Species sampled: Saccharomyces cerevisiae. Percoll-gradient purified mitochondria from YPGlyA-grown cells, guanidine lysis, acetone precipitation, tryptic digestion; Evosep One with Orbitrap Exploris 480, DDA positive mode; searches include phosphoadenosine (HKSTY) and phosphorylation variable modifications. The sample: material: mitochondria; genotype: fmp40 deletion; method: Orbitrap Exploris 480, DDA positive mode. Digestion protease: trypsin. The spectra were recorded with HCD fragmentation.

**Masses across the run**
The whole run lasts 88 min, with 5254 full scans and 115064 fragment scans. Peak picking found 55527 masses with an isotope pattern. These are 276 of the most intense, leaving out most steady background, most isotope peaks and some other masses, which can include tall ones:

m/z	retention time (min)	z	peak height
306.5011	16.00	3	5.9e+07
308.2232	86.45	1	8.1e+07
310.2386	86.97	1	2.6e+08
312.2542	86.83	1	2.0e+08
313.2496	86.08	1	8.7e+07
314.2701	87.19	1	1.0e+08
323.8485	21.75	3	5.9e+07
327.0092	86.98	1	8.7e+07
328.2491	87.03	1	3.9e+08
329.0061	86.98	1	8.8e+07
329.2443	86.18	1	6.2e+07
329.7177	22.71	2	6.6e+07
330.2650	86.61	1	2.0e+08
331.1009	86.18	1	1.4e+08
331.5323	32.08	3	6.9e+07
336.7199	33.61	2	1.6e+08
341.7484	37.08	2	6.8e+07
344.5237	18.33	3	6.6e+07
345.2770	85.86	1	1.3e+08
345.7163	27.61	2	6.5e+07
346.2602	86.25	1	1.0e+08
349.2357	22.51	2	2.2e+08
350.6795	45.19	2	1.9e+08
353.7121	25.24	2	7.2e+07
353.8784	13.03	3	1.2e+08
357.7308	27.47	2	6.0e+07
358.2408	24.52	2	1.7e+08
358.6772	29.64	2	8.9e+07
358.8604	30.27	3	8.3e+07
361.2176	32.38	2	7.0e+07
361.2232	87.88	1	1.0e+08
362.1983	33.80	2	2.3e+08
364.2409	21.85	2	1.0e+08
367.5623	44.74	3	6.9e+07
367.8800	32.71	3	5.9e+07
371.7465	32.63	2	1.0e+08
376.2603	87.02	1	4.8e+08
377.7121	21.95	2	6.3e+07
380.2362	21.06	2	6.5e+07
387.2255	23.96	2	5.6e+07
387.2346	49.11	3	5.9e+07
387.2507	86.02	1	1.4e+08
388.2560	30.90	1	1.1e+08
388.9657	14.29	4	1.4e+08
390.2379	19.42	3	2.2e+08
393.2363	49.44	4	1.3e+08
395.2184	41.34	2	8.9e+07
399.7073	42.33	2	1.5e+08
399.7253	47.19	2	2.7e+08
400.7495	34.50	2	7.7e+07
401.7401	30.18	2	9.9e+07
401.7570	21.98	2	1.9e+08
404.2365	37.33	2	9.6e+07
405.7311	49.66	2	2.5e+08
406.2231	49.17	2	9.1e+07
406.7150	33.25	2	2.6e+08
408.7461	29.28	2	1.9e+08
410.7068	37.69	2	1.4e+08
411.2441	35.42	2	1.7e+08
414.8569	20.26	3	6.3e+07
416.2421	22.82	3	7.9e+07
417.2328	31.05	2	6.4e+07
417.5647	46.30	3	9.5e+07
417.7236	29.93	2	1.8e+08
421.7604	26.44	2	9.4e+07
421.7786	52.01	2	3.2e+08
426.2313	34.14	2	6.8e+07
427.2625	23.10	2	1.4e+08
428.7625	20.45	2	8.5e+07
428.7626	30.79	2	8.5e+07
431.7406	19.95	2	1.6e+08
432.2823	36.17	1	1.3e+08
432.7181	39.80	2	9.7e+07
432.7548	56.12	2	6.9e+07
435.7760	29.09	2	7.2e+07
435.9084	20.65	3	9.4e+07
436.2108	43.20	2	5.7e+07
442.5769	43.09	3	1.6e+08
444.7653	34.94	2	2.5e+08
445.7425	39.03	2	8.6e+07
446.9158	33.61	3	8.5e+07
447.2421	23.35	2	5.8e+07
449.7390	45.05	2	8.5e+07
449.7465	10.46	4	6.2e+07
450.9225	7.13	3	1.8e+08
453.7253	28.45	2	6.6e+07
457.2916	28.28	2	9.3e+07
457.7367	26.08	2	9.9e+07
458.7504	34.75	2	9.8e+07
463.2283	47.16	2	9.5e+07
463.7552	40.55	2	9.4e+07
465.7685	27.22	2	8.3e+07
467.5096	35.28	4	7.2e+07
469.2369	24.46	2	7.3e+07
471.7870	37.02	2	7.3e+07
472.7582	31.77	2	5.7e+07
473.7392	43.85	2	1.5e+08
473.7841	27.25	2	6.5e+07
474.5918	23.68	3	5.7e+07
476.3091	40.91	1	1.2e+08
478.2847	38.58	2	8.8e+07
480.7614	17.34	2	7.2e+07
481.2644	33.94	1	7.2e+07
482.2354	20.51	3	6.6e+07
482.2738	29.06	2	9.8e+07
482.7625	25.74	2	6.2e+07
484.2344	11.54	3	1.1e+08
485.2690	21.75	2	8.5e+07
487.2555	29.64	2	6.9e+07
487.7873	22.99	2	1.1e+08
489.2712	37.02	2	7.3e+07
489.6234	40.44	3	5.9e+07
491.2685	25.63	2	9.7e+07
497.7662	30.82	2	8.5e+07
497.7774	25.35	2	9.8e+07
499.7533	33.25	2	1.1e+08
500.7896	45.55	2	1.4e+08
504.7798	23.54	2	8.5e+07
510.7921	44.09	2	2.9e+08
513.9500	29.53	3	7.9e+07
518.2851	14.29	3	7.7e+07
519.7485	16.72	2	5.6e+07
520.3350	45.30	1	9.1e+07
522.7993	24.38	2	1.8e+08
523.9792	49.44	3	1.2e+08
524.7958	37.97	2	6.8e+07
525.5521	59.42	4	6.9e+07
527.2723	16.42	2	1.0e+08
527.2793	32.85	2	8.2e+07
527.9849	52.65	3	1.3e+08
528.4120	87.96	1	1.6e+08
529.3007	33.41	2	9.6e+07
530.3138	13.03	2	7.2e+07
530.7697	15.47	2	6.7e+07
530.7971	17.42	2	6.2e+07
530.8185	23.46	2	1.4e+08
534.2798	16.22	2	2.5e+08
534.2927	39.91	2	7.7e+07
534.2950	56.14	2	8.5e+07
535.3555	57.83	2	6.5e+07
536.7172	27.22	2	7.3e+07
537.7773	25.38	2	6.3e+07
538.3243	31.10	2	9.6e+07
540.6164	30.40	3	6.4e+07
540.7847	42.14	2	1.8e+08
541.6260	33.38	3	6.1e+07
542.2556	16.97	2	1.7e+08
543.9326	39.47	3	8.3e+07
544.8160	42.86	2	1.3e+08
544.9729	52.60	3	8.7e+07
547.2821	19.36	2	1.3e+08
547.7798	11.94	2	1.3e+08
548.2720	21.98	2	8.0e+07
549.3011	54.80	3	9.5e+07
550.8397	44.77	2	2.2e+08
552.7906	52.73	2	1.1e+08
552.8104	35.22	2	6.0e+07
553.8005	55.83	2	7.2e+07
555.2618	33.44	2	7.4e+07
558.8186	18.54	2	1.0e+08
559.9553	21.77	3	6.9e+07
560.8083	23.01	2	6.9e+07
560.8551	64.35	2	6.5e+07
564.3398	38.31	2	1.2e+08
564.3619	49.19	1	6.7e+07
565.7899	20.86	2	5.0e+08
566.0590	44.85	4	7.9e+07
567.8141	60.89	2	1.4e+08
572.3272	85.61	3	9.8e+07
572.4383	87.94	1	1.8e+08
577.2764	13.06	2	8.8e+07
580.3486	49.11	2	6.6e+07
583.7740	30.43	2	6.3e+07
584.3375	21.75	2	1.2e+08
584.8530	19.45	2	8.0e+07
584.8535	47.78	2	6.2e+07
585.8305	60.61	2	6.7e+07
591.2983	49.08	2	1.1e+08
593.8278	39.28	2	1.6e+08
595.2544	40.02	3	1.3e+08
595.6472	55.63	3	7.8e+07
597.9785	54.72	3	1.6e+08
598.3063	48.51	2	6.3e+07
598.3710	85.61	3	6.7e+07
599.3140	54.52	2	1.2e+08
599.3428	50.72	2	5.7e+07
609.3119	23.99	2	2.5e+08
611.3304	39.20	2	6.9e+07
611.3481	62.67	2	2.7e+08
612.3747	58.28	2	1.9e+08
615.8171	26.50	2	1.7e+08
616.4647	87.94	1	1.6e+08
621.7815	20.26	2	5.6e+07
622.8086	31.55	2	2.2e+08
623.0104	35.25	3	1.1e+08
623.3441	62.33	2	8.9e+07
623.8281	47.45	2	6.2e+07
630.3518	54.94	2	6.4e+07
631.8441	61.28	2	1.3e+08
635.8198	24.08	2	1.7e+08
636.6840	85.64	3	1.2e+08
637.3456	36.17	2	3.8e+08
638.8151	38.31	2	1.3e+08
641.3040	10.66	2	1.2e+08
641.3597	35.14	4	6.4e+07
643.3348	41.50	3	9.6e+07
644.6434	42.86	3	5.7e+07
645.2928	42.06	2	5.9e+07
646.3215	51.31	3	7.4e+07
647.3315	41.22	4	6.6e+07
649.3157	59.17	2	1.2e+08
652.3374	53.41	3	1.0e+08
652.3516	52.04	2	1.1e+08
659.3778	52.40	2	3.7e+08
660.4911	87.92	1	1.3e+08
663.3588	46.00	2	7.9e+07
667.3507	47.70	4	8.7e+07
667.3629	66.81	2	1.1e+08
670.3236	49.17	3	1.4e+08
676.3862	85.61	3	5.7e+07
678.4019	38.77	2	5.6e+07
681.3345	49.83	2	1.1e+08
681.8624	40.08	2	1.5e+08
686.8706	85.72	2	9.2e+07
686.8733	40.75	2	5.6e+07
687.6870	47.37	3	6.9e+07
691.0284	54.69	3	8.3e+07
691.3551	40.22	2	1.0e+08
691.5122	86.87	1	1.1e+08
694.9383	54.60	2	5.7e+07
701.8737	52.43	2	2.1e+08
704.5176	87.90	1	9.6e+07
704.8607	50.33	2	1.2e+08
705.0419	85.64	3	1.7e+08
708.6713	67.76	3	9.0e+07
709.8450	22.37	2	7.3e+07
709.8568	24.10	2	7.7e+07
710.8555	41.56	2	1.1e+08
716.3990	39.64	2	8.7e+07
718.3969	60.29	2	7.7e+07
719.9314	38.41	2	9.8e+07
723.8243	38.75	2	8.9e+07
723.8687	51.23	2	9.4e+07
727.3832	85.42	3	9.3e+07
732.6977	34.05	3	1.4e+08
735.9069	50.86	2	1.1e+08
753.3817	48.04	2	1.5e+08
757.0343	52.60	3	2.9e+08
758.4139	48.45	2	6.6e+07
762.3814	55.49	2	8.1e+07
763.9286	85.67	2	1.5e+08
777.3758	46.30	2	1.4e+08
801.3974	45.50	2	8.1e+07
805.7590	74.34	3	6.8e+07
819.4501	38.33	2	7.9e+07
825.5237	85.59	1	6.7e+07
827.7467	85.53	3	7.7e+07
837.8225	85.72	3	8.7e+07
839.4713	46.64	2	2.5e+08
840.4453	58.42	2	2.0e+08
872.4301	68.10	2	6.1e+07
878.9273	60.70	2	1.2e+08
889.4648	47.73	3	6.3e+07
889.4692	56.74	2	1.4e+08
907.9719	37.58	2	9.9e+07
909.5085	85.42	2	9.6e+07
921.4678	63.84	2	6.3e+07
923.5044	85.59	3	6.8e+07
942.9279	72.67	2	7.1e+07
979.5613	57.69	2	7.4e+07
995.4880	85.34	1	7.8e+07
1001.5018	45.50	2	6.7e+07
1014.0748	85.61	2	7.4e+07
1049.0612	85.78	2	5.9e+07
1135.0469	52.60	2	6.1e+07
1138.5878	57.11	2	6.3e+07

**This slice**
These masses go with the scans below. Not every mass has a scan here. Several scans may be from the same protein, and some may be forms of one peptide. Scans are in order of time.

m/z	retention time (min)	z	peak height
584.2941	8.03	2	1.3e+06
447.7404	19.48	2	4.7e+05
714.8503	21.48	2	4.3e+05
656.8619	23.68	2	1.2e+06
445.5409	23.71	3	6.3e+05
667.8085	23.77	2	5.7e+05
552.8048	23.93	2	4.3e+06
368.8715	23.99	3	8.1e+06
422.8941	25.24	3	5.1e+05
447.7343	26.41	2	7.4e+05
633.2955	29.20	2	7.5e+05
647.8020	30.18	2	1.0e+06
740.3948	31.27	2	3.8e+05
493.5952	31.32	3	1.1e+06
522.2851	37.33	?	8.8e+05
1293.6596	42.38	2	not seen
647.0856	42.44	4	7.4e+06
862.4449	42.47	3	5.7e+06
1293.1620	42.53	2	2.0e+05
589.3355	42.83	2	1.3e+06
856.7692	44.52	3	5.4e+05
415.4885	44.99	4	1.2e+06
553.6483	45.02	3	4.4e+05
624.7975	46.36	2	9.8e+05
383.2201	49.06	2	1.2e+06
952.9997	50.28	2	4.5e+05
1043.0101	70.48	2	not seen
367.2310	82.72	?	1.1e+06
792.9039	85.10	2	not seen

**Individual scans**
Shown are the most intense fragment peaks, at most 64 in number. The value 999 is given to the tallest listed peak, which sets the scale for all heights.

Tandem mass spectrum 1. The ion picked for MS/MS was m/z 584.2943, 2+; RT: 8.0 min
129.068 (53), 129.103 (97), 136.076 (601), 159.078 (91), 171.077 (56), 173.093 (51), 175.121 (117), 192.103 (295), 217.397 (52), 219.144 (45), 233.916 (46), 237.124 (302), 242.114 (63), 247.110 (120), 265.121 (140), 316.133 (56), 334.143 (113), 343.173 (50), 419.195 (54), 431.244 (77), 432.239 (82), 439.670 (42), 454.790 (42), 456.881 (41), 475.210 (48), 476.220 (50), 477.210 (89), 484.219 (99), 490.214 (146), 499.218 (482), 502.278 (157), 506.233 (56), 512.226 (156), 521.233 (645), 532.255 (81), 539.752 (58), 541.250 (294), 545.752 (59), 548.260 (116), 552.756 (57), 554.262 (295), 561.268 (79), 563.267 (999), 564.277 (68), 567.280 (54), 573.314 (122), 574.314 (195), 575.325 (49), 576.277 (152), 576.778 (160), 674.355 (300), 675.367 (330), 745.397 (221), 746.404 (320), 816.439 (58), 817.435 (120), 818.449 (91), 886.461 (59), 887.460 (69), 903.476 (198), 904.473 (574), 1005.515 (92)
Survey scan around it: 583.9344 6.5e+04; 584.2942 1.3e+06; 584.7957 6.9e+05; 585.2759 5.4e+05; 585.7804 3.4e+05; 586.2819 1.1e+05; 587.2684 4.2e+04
Assignment: YTSAATAAAANR 99%
Protein: Probable oxidoreductase AIM17 (AIM17, P23180)
Fragment annotation: 136.076 is immonium Y; 175.121 is y1; 237.124 is a2; 247.110 is b2-H2O; 265.121 is b2; 334.143 is b3-H2O; 343.173 is y3-NH3; 431.244 is y4; 476.220 is b5-H2O; 502.278 is y5; 573.314 is y6; 674.355 is y7; 745.397 is y8; 816.439 is y9; 903.476 is y10

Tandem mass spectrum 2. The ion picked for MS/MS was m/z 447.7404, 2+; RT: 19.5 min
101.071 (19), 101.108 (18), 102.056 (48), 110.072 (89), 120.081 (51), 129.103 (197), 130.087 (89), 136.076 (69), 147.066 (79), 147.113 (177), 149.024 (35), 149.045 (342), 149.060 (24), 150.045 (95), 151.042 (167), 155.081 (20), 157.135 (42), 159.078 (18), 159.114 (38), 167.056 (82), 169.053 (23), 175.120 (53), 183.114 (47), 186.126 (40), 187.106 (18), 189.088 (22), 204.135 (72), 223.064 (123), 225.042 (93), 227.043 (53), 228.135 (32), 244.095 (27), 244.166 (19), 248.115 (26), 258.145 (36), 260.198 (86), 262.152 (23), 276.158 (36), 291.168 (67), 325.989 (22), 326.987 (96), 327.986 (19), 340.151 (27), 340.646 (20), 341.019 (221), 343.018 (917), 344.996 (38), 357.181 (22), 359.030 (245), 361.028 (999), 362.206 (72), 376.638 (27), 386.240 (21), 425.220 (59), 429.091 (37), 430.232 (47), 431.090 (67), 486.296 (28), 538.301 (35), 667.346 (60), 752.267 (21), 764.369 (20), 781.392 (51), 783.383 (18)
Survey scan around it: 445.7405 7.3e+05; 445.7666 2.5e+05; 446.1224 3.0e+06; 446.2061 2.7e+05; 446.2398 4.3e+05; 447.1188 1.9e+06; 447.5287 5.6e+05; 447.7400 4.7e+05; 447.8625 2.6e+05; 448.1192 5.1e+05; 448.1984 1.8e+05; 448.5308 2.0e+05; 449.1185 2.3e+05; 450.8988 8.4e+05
Assignment: LNELYSR 90%
Protein: Sensitive to high expression protein 9, mitochondrial (SHE9, Q04172)
Fragment annotation: 102.056 is immonium E; 136.076 is immonium Y; 175.120 is y1; 228.135 is b2; 262.152 is y2; 340.151 is b3-NH3; 357.181 is b3; 425.220 is y3; 538.301 is y4; 667.346 is y5; 764.369 is y6-NH3; 781.392 is y6

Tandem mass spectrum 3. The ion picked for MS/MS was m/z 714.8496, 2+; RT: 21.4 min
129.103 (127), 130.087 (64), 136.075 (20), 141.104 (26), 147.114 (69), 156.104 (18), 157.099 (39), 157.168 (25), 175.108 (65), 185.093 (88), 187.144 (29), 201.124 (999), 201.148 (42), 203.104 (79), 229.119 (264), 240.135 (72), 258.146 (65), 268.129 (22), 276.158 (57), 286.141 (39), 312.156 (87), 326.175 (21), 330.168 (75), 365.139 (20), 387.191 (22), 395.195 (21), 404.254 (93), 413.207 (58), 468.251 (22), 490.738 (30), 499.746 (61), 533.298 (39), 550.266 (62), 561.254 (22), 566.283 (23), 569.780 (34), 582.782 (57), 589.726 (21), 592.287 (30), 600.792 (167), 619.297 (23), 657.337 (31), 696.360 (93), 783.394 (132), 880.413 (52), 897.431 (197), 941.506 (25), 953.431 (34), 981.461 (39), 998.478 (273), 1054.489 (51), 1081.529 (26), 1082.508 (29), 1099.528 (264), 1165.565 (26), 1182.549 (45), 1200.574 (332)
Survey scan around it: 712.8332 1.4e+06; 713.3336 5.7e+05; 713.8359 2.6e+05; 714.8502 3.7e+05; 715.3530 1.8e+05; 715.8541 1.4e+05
Assignment: DITTTNSYEKEK 99%
Protein: Heat shock protein 60, mitochondrial (HSP60, P19882)
Fragment annotation: 129.103 is y1-H2O; 130.087 is y1-NH3; 136.075 is immonium Y; 147.114 is y1; 175.108 is internal TT-CO; 185.093 is internal TT-H2O; 201.124 is a2; 203.104 is internal TT; 229.119 is b2; 258.146 is y2-H2O; 276.158 is y2; 312.156 is b3-H2O; 330.168 is b3; 387.191 is internal EKE; 404.254 is y3; 413.207 is b4-H2O; 490.738 is y8-H2O(2+); 499.746 is y8(2+); 533.298 is y4; 550.266 is y9(2+); 592.287 is y10-NH3(2+); 600.792 is y10(2+); 657.337 is y11(2+); 696.360 is y5; 783.394 is y6; 880.413 is y7-NH3; 897.431 is y7; 981.461 is y8-NH3; 998.478 is y8; 1081.529 is y9-H2O; 1082.508 is y9-NH3; 1099.528 is y9; 1182.549 is y10-H2O; 1200.574 is y10

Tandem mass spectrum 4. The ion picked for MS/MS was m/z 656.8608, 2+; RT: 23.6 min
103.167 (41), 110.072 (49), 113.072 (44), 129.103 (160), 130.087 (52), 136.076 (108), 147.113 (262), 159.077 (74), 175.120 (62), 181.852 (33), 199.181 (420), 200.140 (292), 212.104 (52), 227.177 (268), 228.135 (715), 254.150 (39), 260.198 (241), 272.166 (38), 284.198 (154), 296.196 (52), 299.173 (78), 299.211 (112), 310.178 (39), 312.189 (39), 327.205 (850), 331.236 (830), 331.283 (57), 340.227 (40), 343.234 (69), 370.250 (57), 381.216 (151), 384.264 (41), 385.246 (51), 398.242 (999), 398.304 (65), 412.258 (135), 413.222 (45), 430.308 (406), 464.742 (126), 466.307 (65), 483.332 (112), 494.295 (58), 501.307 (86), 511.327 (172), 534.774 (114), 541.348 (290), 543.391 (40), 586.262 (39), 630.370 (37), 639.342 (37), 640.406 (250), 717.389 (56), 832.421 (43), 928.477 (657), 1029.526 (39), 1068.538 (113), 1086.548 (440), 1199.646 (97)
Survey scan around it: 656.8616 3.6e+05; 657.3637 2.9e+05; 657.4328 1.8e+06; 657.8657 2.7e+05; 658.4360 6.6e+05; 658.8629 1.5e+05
Assignment: ILGTPNSEASPVK 99%
Protein: Exoribonuclease II, mitochondrial (DSS1, P39112)
Fragment annotation: 129.103 is y1-H2O; 130.087 is y1-NH3; 147.113 is y1; 199.181 is a2; 227.177 is b2; 284.198 is b3; 343.234 is y3; 385.246 is b4; 412.258 is y4-H2O; 464.742 is y9(2+); 501.307 is y5; 534.774 is y11-H2O(2+); 928.477 is y9; 1029.526 is y10; 1068.538 is y11-H2O; 1086.548 is y11

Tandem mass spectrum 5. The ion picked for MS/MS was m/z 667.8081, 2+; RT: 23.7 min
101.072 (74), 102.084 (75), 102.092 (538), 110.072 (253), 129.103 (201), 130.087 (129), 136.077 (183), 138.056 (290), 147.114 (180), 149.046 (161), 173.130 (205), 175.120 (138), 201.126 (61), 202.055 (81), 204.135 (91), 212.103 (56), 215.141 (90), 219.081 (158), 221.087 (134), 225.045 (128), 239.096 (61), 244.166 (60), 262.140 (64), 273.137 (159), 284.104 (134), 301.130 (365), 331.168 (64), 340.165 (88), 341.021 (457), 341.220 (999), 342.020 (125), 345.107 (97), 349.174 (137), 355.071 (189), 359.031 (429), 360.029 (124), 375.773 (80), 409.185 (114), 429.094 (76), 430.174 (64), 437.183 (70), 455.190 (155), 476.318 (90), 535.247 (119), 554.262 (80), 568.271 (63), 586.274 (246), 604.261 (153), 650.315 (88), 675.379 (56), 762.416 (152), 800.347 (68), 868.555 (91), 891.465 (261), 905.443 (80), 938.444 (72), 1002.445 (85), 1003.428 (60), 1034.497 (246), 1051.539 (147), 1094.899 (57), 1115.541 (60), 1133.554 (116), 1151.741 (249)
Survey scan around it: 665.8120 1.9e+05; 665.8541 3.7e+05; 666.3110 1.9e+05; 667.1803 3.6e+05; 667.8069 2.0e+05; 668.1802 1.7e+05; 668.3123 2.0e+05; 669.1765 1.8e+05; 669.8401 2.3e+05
Assignment: YHEEQIWSDK 99%
Protein: Sensitive to high expression protein 9, mitochondrial (SHE9, Q04172)
Fragment annotation: 101.072 is immonium Q; 110.072 is immonium H; 129.103 is y1-H2O; 130.087 is y1-NH3; 136.077 is immonium Y; 147.114 is y1; 262.140 is y2; 273.137 is a2; 301.130 is b2; 331.168 is y3-H2O; 349.174 is y3; 430.174 is b3; 535.247 is y4; 586.274 is y9(2+); 800.347 is b6; 905.443 is y7; 1034.497 is y8

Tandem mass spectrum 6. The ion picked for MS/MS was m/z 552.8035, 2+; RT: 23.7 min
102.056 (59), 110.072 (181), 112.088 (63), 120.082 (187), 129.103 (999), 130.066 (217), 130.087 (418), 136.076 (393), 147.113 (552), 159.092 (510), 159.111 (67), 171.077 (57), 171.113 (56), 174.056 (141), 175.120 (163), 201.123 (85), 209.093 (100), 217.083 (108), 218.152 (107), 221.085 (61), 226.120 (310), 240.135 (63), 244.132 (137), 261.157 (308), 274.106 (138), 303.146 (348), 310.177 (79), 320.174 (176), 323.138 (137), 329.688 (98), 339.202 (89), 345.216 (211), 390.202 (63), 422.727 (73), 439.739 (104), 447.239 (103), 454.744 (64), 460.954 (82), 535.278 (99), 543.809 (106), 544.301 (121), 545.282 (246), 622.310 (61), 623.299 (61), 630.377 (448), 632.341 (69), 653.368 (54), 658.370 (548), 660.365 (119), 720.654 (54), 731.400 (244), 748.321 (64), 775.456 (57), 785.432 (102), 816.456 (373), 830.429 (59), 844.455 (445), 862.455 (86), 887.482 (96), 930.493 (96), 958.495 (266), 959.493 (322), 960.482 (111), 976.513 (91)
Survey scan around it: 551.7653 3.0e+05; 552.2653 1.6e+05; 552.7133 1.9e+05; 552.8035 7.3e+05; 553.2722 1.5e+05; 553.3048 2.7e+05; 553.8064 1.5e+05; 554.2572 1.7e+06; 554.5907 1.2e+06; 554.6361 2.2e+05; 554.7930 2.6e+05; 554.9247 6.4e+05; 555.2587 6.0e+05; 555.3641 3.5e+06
Assignment: YRPQLWNK 99%
Protein: Probable oxidoreductase AIM17 (AIM17, P23180)
Fragment annotation: 112.088 is immonium R-NH3; 129.103 is y1-H2O; 130.087 is y1-NH3; 136.076 is immonium Y; 147.113 is y1; 159.092 is immonium W; 226.120 is internal PQ; 244.132 is y2-NH3; 261.157 is y2; 303.146 is b2-NH3; 320.174 is b2; 329.688 is b5(2+); 339.202 is internal PQL; 422.727 is b6(2+); 447.239 is y3; 545.282 is b4; 630.377 is a5; 658.370 is b5; 785.432 is y6; 816.456 is a6; 844.455 is b6; 930.493 is a7; 958.495 is b7; 959.493 is b7+i

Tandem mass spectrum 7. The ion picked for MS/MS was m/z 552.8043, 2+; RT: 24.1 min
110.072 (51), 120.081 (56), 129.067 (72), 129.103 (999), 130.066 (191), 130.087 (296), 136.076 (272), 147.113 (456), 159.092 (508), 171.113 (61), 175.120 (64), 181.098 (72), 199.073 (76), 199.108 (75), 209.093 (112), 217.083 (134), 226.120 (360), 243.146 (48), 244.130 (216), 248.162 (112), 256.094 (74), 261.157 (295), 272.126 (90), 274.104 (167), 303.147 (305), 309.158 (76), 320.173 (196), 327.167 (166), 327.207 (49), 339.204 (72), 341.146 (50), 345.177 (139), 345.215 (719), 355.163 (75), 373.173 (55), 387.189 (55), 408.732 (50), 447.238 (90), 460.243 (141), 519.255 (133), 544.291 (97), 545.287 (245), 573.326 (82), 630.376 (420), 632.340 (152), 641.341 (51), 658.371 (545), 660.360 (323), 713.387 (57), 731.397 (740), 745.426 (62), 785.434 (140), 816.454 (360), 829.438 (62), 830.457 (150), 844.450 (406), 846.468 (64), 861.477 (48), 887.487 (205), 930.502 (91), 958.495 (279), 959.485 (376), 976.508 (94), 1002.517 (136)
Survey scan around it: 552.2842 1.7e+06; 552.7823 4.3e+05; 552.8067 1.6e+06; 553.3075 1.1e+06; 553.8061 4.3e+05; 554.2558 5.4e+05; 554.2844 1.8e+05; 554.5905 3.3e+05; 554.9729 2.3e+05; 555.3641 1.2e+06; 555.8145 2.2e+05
Same precursor as scan 6 and at about the same time. The peaks in common include that scan's b4, b5, b6, b7, y1, y2, y3 and y6.
Assignment: YRPQLWNK 99%
Protein: Probable oxidoreductase AIM17 (AIM17, P23180)
Fragment annotation: 129.103 is y1-H2O; 130.087 is y1-NH3; 136.076 is immonium Y; 147.113 is y1; 159.092 is immonium W; 243.146 is y2-H2O; 244.130 is y2-NH3; 261.157 is y2; 303.147 is b2-NH3; 320.173 is b2; 339.204 is internal PQL; 447.238 is y3; 544.291 is prec-NH3(2+); 545.287 is b4; 630.376 is a5; 641.341 is b5-NH3; 658.371 is b5; 785.434 is y6; 816.454 is a6; 844.450 is b6; 930.502 is a7; 958.495 is b7

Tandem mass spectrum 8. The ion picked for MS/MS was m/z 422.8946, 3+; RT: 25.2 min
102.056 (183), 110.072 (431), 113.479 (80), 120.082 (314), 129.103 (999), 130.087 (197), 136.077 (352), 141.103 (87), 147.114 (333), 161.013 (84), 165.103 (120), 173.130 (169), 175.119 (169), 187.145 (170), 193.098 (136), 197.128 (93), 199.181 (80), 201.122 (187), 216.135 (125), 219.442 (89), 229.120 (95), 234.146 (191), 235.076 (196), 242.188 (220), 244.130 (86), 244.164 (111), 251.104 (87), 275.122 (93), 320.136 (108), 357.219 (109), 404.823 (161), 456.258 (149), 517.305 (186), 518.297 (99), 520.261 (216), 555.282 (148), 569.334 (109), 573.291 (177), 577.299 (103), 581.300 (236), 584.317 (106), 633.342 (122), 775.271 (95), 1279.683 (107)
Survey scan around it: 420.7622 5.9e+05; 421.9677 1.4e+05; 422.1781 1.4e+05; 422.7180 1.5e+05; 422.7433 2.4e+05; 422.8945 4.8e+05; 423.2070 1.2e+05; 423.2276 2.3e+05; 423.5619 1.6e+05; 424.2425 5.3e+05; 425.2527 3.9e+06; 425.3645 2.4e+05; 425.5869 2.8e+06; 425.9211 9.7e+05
Assignment: KDLESLSM(ox)ISK 99%
Protein: Exoribonuclease II, mitochondrial (DSS1, P39112)
Fragment annotation: 102.056 is immonium E; 129.103 is y1-H2O; 130.087 is y1-NH3; 147.114 is y1; 216.135 is a2; 234.146 is y2; 244.130 is b2; 357.219 is b3; 517.305 is y5-CH4SO; 555.282 is b5-H2O; 573.291 is b5; 581.300 is y5

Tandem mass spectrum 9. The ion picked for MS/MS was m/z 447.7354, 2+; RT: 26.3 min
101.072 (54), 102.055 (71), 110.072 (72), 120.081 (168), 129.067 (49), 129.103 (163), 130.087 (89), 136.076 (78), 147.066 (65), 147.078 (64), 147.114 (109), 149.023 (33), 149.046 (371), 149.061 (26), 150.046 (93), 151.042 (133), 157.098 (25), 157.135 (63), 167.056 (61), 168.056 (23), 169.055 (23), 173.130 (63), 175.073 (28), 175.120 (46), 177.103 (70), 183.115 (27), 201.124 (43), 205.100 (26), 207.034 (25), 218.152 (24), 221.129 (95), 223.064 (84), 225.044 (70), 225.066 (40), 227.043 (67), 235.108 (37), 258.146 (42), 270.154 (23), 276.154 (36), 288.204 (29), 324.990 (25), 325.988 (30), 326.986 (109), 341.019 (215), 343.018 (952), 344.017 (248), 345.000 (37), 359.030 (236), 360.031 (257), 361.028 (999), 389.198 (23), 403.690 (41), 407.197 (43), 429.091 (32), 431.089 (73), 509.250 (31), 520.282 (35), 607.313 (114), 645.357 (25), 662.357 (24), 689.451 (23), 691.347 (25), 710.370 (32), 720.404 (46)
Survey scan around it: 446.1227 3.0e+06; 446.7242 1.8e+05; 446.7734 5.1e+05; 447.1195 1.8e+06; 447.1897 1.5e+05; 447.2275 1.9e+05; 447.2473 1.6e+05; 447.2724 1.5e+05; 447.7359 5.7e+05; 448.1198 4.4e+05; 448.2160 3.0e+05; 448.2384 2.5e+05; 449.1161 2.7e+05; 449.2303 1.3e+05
Assignment: SSISLMEK 90%
Protein: Sensitive to high expression protein 9, mitochondrial (SHE9, Q04172)
Fragment annotation: 102.055 is immonium E; 129.103 is y1-H2O; 130.087 is y1-NH3; 147.078 is a2; 147.114 is y1; 175.073 is b2; 258.146 is y2-H2O; 276.154 is y2; 407.197 is y3; 520.282 is y4; 607.313 is y5; 720.404 is y6

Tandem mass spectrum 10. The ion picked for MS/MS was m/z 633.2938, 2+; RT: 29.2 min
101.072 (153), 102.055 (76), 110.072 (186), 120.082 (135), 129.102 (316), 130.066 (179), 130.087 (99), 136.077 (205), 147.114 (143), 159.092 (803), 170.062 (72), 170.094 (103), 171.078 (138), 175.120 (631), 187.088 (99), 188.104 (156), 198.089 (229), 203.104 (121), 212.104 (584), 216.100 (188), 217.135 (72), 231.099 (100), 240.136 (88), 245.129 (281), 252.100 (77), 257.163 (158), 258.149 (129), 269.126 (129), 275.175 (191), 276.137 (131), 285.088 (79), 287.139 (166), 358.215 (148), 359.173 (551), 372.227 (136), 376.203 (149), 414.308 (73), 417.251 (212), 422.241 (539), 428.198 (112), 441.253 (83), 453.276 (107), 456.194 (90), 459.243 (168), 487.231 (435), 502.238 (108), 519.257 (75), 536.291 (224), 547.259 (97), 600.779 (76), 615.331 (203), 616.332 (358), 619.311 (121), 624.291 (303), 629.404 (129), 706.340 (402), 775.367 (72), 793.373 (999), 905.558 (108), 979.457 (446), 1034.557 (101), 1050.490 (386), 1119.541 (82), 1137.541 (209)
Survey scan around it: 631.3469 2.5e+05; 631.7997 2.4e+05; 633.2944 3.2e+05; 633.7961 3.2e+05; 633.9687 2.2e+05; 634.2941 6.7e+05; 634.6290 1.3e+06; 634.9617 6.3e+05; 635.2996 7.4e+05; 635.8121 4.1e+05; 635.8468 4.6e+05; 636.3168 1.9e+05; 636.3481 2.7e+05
Assignment: QSAWSSSDLER 99%
Protein: Sensitive to high expression protein 9, mitochondrial (SHE9, Q04172)
Fragment annotation: 101.072 is a1; 102.055 is immonium E; 159.092 is immonium W; 175.120 is y1; 188.104 is a2; 198.089 is b2-H2O; 216.100 is b2; 269.126 is b3-H2O; 287.139 is b3; 417.251 is y3; 456.194 is b4-NH3; 619.311 is y5; 624.291 is prec-H2O(2+); 706.340 is y6; 775.367 is y7-H2O; 793.373 is y7; 979.457 is y8; 1050.490 is y9; 1137.541 is y10

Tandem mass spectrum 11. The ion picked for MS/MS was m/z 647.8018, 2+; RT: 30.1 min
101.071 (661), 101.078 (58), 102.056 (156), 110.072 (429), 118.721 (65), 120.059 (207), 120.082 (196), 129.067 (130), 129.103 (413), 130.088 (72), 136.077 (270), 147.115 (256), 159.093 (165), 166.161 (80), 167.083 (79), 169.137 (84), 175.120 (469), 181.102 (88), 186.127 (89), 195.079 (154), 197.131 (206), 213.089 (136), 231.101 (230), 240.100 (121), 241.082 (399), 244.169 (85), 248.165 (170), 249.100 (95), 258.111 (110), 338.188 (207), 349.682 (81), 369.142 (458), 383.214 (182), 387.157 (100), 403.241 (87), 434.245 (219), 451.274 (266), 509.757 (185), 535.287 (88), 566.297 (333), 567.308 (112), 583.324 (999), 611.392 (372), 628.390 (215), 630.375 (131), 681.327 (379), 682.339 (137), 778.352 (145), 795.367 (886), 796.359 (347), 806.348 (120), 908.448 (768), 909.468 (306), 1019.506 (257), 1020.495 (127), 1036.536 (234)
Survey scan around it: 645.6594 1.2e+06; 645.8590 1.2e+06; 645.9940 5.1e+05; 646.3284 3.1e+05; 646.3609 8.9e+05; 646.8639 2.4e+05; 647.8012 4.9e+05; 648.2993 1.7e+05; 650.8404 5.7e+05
Assignment: EEQLNDDLYR 99%
Protein: Sensitive to high expression protein 9, mitochondrial (SHE9, Q04172)
Fragment annotation: 101.071 is immonium Q; 102.056 is a1; 136.077 is immonium Y; 175.120 is y1; 231.101 is a2; 240.100 is internal EQ-H2O; 241.082 is b2-H2O; 258.111 is internal EQ; 338.188 is y2; 369.142 is b3-H2O; 387.157 is b3; 434.245 is y3-NH3; 451.274 is y3; 509.757 is y8-H2O(2+); 566.297 is y4; 681.327 is y5; 778.352 is y6-NH3; 795.367 is y6; 908.448 is y7; 1019.506 is y8-NH3

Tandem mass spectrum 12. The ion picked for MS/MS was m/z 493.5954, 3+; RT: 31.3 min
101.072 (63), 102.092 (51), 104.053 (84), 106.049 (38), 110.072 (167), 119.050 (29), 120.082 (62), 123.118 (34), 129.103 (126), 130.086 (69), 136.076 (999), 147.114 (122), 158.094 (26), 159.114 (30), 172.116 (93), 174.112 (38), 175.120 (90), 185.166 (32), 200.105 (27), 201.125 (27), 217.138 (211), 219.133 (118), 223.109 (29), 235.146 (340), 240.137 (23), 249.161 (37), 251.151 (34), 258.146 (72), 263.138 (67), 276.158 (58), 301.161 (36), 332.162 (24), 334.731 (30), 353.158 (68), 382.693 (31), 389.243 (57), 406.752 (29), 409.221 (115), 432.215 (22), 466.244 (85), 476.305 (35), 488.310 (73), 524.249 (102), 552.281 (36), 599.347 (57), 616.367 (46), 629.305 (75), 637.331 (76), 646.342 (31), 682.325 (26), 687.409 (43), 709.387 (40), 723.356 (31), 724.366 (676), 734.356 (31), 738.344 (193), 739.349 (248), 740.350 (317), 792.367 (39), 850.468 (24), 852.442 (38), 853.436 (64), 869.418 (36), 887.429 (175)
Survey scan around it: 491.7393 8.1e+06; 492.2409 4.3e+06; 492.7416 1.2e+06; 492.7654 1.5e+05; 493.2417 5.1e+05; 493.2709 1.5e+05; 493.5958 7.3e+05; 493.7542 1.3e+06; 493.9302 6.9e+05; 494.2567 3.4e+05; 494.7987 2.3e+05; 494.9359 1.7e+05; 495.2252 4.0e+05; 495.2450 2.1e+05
Assignment: SQHLYYAQVIEK 99%
Protein: Exoribonuclease II, mitochondrial (DSS1, P39112)
Fragment annotation: 101.072 is immonium Q; 110.072 is immonium H; 129.103 is y1-H2O; 130.086 is y1-NH3; 136.076 is immonium Y; 147.114 is y1; 258.146 is y2-H2O; 276.158 is y2; 353.158 is b3; 389.243 is y3; 466.244 is b4; 488.310 is y4; 599.347 is y5-NH3; 616.367 is y5; 629.305 is b5; 687.409 is y6; 792.367 is b6; 850.468 is y7

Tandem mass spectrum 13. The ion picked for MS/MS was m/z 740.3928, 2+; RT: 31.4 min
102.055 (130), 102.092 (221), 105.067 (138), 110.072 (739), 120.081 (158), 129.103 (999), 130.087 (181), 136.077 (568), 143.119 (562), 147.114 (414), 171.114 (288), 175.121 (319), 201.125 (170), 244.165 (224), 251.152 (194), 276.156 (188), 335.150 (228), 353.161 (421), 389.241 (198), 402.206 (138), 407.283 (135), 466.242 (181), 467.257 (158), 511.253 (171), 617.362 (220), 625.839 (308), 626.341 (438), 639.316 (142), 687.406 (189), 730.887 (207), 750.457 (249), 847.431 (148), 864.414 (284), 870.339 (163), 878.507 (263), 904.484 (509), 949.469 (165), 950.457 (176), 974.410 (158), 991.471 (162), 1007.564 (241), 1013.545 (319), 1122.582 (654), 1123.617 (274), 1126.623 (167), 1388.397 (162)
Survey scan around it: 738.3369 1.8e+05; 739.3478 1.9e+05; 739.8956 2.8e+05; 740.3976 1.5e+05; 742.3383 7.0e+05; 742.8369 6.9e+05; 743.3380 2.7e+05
Assignment: SQHLYYAQVIEK selected as M+1 99%
Protein: Exoribonuclease II, mitochondrial (DSS1, P39112)
Fragment annotation: 102.055 is immonium E; 110.072 is immonium H; 129.103 is y1-H2O; 130.087 is y1-NH3; 136.077 is immonium Y; 147.114 is y1; 276.156 is y2; 335.150 is b3-H2O; 353.161 is b3; 389.241 is y3; 466.242 is b4; 687.406 is y6; 730.887 is prec-H2O(2+); 991.471 is b8; 1013.545 is y8; 1126.623 is y9

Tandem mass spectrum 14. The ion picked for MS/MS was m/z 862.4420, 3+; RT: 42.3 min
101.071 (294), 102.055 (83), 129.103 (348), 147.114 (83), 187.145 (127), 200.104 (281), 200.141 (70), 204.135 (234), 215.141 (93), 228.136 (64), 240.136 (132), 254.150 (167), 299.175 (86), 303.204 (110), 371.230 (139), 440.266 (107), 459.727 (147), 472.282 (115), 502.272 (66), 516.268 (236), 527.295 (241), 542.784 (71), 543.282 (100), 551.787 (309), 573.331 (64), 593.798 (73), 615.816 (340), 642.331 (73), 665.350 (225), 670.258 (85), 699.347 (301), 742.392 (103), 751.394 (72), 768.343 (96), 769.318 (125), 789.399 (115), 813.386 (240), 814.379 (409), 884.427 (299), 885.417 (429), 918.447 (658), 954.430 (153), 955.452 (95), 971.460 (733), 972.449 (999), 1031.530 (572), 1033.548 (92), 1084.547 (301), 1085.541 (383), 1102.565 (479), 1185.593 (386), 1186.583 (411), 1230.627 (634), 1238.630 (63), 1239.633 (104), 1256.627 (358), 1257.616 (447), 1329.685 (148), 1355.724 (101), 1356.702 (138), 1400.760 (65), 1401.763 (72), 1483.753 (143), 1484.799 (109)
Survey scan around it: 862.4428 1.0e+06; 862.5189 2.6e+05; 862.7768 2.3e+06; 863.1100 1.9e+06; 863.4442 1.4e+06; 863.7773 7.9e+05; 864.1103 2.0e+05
Assignment: KEITTSEEIAQVATISANGDSHVGK 99%
Protein: Heat shock protein 60, mitochondrial (HSP60, P19882)
Fragment annotation: 101.071 is immonium Q; 102.055 is immonium E; 129.103 is y1-H2O; 147.114 is y1; 187.145 is internal IT-CO; 200.104 is internal AQ; 200.141 is internal QV-CO; 204.135 is y2; 215.141 is internal IT; 228.136 is internal QV; 240.136 is b2-H2O; 299.175 is internal AQV; 303.204 is y3; 371.230 is b3; 440.266 is y4; 459.727 is b8(2+); 472.282 is b4; 516.268 is b9(2+); 527.295 is y5; 542.784 is b10-H2O(2+); 551.787 is b10(2+); 573.331 is b5; 615.816 is b11(2+); 642.331 is y6; 665.350 is b12(2+); 699.347 is y7; 751.394 is b14(2+); 789.399 is b7; 813.386 is y8; 884.427 is y9; 918.447 is b8; 954.430 is y10-NH3; 971.460 is y10; 1031.530 is b9; 1084.547 is y11; 1085.541 is b10-NH3; 1102.565 is b10; 1185.593 is y12; 1230.627 is b11; 1238.630 is y13-H2O; 1256.627 is y13; 1329.685 is b12; 1483.753 is y15

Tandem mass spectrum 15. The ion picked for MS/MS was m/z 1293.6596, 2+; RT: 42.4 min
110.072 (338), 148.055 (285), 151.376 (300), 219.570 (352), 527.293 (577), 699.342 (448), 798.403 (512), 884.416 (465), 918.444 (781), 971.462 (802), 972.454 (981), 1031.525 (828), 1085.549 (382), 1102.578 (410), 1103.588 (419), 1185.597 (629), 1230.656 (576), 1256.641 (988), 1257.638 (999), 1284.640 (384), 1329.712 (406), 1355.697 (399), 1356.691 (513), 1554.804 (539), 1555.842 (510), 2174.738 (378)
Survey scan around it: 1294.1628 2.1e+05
Assignment: KEITTSEEIAQVATISANGDSHVGK selected as M+1 90%
Protein: Heat shock protein 60, mitochondrial (HSP60, P19882)
Fragment annotation: 110.072 is immonium H; 527.293 is y5; 699.342 is y7; 884.416 is y9; 918.444 is b8; 971.462 is y10; 1031.525 is b9; 1085.549 is b10-NH3; 1102.578 is b10; 1103.588 is b10+i; 1185.597 is y12; 1256.641 is y13; 1257.638 is y13+i; 1284.640 is prec-NH3(2+); 1329.712 is b12; 1355.697 is y14; 1356.691 is y14+i; 1554.804 is y16

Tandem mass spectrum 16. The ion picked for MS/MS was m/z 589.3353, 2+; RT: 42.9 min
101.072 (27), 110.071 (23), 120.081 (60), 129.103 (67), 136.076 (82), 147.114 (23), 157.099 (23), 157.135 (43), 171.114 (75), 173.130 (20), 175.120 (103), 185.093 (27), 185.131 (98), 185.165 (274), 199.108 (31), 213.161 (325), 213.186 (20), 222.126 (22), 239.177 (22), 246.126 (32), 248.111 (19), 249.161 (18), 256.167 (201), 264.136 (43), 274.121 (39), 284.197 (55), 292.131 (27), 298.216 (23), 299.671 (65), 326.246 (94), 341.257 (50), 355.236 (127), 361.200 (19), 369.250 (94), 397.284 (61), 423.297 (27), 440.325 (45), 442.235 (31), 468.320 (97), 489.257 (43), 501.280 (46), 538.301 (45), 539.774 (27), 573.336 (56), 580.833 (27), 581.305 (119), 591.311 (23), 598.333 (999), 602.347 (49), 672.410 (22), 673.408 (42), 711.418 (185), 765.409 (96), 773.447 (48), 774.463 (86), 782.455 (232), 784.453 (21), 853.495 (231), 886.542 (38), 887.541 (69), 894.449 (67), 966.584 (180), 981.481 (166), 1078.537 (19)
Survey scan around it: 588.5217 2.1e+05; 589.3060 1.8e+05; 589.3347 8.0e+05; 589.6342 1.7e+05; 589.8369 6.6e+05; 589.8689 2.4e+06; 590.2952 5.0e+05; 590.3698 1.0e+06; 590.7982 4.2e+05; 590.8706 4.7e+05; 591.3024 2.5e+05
Assignment: QYLTVTSPLR 90%
Protein: Exoribonuclease II, mitochondrial (DSS1, P39112)
Fragment annotation: 101.072 is a1; 136.076 is immonium Y; 175.120 is y1; 264.136 is a2; 274.121 is b2-H2O; 292.131 is b2; 573.336 is y5; 672.410 is y6; 773.447 is y7; 886.542 is y8
Probably co-isolated: LVLAAIPPTQR (2+), giving 213.161 is b2; 326.246 is b3; 397.284 is b4; 468.320 is b5; 501.280 is y4; 598.333 is y5; 711.418 is y6; 782.455 is y7; 853.495 is y8; 966.584 is y9

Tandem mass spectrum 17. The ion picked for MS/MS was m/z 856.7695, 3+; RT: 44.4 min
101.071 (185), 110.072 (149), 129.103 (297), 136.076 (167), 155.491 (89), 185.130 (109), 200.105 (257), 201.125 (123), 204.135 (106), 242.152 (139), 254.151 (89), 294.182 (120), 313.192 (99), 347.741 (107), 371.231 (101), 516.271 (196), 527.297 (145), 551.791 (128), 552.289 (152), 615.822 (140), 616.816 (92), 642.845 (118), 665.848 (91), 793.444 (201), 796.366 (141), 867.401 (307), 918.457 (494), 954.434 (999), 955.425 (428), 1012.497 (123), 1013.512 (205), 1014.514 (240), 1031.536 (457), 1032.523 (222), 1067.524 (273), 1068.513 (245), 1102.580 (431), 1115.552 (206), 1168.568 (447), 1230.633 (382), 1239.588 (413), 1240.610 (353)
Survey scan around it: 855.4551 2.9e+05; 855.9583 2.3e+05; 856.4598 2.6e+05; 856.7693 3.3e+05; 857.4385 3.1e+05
Relative to scan 14, this peptide measures about 17.02 Da lighter. Recurring here: that scan's b9, b9(2+), b10, b10(2+), b11, b11(2+), y2 and y5. Moved by the same mass: that scan's y8 to 796.366, y9 to 867.401, y10 to 954.434, y11 to 1067.524, y12 to 1168.568.
Assignment: KEITTSEEIAQVATISAN(-nh3)GDSHVGK 70%
Protein: Heat shock protein 60, mitochondrial (HSP60, P19882), if the peptide is right
Fragment annotation: 101.071 is immonium Q; 110.072 is immonium H; 129.103 is y1-H2O; 185.130 is internal IA; 200.105 is internal AQ; 201.125 is internal IS; 204.135 is y2; 313.192 is internal IAQ; 371.231 is b3; 516.271 is b9(2+); 527.297 is y5; 551.791 is b10(2+); 552.289 is b10(2+)+i; 615.822 is b11(2+); 796.366 is y8; 867.401 is y9; 918.457 is b8; 954.434 is y10; 1012.497 is b20-H2O(2+); 1013.512 is b9-H2O; 1014.514 is b9-NH3; 1031.536 is b9; 1067.524 is y11; 1102.580 is b10; 1168.568 is y12; 1230.633 is b11; 1239.588 is y13

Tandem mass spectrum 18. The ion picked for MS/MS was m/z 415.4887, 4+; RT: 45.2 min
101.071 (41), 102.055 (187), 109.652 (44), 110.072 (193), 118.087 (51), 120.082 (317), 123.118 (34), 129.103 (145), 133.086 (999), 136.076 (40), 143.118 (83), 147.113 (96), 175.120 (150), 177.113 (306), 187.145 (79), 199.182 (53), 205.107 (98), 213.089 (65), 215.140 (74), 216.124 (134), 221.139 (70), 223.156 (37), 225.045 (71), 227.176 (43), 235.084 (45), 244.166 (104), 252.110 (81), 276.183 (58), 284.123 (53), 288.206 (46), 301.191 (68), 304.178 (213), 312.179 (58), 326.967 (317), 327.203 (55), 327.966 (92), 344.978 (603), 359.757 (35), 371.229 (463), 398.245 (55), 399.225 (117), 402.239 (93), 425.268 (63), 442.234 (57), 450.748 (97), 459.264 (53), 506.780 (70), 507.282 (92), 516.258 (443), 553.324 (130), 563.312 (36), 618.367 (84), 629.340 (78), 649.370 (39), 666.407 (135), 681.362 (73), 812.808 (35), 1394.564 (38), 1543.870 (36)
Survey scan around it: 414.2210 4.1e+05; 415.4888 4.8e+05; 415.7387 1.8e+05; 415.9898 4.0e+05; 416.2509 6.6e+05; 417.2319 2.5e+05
Assignment: RFPDLINHLQIHR 99%
Protein: Exoribonuclease II, mitochondrial (DSS1, P39112)
Fragment annotation: 101.071 is immonium Q; 110.072 is immonium H; 120.082 is immonium F; 175.120 is y1; 276.183 is a2; 304.178 is b2; 312.179 is y2; 402.239 is y6(2+); 425.268 is y3; 450.748 is y7-NH3(2+); 459.264 is y7(2+); 507.282 is y8-NH3(2+); 516.258 is b4; 553.324 is y4; 629.340 is b5; 666.407 is y5

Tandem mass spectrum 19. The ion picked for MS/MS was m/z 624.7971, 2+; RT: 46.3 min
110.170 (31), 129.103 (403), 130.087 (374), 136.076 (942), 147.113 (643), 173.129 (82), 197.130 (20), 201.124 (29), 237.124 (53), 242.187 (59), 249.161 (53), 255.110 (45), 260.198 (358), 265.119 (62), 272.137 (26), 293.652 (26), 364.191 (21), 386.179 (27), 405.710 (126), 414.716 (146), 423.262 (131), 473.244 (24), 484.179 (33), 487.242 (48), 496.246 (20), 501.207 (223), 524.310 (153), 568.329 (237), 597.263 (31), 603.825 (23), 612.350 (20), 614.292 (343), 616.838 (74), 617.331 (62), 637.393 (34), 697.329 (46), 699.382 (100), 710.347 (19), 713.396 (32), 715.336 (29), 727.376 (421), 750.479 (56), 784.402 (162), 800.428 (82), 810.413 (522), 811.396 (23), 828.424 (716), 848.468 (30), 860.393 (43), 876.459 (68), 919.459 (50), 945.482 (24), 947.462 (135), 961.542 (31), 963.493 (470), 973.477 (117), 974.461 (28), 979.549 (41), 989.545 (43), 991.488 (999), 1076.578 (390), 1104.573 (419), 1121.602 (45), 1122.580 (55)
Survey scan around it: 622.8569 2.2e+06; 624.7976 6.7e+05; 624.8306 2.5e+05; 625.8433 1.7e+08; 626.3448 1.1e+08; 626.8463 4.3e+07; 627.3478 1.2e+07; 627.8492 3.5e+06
Assignment: SIEIM(ox)YDSFK 90%
Protein: Exoribonuclease II, mitochondrial (DSS1, P39112)
Fragment annotation: 129.103 is y1-H2O; 130.087 is y1-NH3; 136.076 is immonium Y; 147.113 is y1; 173.129 is a2; 201.124 is b2; 364.191 is y3-NH3; 496.246 is y4

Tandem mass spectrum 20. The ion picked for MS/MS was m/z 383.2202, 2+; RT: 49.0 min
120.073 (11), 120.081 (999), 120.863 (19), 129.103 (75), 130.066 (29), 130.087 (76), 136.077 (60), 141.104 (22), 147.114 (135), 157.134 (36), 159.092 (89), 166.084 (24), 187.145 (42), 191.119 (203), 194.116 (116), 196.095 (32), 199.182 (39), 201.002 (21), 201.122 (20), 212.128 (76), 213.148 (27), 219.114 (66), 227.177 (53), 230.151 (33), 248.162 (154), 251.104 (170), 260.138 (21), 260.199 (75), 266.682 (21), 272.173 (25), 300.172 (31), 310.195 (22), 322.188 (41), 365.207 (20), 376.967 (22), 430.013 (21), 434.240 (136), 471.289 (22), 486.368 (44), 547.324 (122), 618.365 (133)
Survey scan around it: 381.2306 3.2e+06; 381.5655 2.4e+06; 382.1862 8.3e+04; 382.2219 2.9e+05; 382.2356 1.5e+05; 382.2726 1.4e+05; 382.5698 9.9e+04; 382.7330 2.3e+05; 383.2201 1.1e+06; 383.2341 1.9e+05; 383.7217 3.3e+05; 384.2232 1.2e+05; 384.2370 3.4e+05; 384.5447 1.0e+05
Assignment: FAKNGTK 45%
Protein: Homoserine kinase (THR1, A6ZST1), if the peptide is right
Fragment annotation: 120.081 is immonium F; 129.103 is y1-H2O; 130.087 is y1-NH3; 147.114 is y1; 191.119 is a2; 219.114 is b2; 230.151 is y2-H2O; 248.162 is y2; 547.324 is y5; 618.365 is y6

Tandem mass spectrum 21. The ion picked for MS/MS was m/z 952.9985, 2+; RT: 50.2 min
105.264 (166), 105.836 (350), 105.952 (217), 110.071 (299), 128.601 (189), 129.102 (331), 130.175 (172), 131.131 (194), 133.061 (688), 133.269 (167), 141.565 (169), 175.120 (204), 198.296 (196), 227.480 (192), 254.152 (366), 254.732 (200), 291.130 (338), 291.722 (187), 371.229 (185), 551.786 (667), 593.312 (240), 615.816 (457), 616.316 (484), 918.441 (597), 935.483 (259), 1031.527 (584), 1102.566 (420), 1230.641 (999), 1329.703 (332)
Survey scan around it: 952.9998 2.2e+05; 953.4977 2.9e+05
Compared with scan 14, this peptide measures about 680.32 Da lighter. The peaks in common include that scan's b3, b8, b9, b10, b10(2+), b11(2+) and b12. Shifted by that mass: that scan's y8 to 133.061 (y1 here), y10 to 291.130 (y3 here).
Assignment: KEITTSEEIAQVATISAN 90%
Protein: Heat shock protein 60, mitochondrial (HSP60, P19882)
Fragment annotation: 133.061 is y1; 291.130 is y3; 371.229 is b3; 551.786 is b10(2+); 615.816 is b11(2+); 616.316 is b11(2+)+i; 918.441 is b8; 1031.527 is b9; 1102.566 is b10; 1329.703 is b12

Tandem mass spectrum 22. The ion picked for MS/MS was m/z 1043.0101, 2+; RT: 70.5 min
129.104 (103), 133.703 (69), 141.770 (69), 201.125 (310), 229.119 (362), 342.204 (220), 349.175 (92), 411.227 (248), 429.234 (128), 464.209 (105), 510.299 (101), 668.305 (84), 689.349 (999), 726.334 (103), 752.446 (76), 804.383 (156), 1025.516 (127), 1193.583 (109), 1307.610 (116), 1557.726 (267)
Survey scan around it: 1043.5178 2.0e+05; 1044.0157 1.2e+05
Assignment: DLLSVSYNEFIDPKDDSK 99%
Protein: Probable oxidoreductase AIM17 (AIM17, P23180)
Fragment annotation: 129.104 is y1-H2O; 201.125 is a2; 229.119 is b2; 342.204 is b3; 349.175 is y3; 411.227 is b4-H2O; 429.234 is b4; 510.299 is b5-H2O; 689.349 is y6; 804.383 is y7; 1193.583 is y10; 1307.610 is y11; 1557.726 is y13

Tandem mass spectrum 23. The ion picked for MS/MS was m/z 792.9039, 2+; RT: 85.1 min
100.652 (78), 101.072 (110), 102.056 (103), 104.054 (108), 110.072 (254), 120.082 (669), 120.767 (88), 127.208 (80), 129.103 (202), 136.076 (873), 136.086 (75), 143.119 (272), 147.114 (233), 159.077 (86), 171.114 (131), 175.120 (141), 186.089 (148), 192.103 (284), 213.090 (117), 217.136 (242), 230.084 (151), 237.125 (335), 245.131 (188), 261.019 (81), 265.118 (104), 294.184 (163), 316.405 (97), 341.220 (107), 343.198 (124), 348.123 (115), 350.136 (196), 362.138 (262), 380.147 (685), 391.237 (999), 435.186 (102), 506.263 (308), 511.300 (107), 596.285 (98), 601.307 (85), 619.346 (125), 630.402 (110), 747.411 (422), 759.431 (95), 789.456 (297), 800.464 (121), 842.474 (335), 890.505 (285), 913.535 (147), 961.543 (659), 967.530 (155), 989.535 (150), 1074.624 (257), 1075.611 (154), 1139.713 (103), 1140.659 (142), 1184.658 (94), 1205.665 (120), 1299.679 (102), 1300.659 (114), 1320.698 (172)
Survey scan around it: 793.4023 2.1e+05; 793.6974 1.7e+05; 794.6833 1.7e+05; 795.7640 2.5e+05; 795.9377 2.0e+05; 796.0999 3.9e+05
Assignment: YTDMLATGIIDPFK 99%
Protein: Heat shock protein 60, mitochondrial (HSP60, P19882)
Fragment annotation: 104.054 is immonium M; 120.082 is immonium F; 129.103 is y1-H2O; 136.076 is immonium Y; 143.119 is internal GI-CO; 147.114 is y1; 159.077 is internal TG; 171.114 is internal GI; 213.090 is internal DP; 217.136 is internal PF-CO; 237.125 is a2; 245.131 is internal PF; 265.118 is b2; 294.184 is y2; 343.198 is internal LATG; 348.123 is internal TDM; 362.138 is b3-H2O; 380.147 is b3; 391.237 is y3; 506.263 is y4; 619.346 is y5; 789.456 is y7; 890.505 is y8; 961.543 is y9; 1074.624 is y10; 1205.665 is y11; 1320.698 is y12

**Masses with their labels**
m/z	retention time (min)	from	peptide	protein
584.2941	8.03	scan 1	YTSAATAAAANR	AIM17
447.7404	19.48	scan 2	LNELYSR	SHE9
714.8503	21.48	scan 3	DITTTNSYEKEK	HSP60
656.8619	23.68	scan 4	ILGTPNSEASPVK	DSS1
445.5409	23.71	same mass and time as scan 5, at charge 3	YHEEQIWSDK	SHE9
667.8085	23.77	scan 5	YHEEQIWSDK	SHE9
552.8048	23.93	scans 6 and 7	YRPQLWNK	AIM17
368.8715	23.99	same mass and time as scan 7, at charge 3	YRPQLWNK	AIM17
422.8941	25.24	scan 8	KDLESLSM(ox)ISK	DSS1
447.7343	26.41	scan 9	SSISLMEK	SHE9
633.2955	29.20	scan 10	QSAWSSSDLER	SHE9
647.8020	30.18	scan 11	EEQLNDDLYR	SHE9
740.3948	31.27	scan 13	SQHLYYAQVIEK selected as M+1	DSS1
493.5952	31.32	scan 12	SQHLYYAQVIEK	DSS1
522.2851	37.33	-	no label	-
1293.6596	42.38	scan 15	KEITTSEEIAQVATISANGDSHVGK selected as M+1	HSP60
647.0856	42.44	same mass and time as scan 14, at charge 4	KEITTSEEIAQVATISANGDSHVGK	HSP60
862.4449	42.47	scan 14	KEITTSEEIAQVATISANGDSHVGK	HSP60
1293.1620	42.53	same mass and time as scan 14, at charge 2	KEITTSEEIAQVATISANGDSHVGK	HSP60
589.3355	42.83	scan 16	QYLTVTSPLR	DSS1
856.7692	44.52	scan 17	KEITTSEEIAQVATISAN(-nh3)GDSHVGK (uncertain)	HSP60, if the peptide is right
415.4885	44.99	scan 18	RFPDLINHLQIHR	DSS1
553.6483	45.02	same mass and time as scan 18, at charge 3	RFPDLINHLQIHR	DSS1
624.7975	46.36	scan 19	SIEIM(ox)YDSFK	DSS1
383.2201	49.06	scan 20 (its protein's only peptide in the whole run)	FAKNGTK (only a guess)	THR1, if the peptide is right (rests on one peptide)
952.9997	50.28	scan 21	KEITTSEEIAQVATISAN	HSP60
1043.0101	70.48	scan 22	DLLSVSYNEFIDPKDDSK	AIM17
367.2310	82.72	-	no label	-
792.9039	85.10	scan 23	YTDMLATGIIDPFK	HSP60

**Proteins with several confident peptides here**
- Scans 1, 6, 7 and 22: 3 peptides of Probable oxidoreductase AIM17 (AIM17, P23180). These scans cover residues 23-34, 142-149 and 158-175 of its 465 residues.
- Scans 2, 5, 9, 10 and 11: 5 peptides of Sensitive to high expression protein 9, mitochondrial (SHE9, Q04172). These scans cover residues 77-83, 183-190, 227-237, 266-275 and 281-290 of its 456 residues.
- Scans 3, 14, 15, 21 and 23: 4 peptides of Heat shock protein 60, mitochondrial (HSP60, P19882). These scans cover residues 157-181, 375-386 and 510-523 of its 572 residues. Scan 17 may belong here too.
- Scans 4, 8, 12, 13, 16, 18 and 19: 6 peptides of Exoribonuclease II, mitochondrial (DSS1, P39112). These scans cover residues 381-392, 641-650, 670-693 and 828-850 of its 969 residues.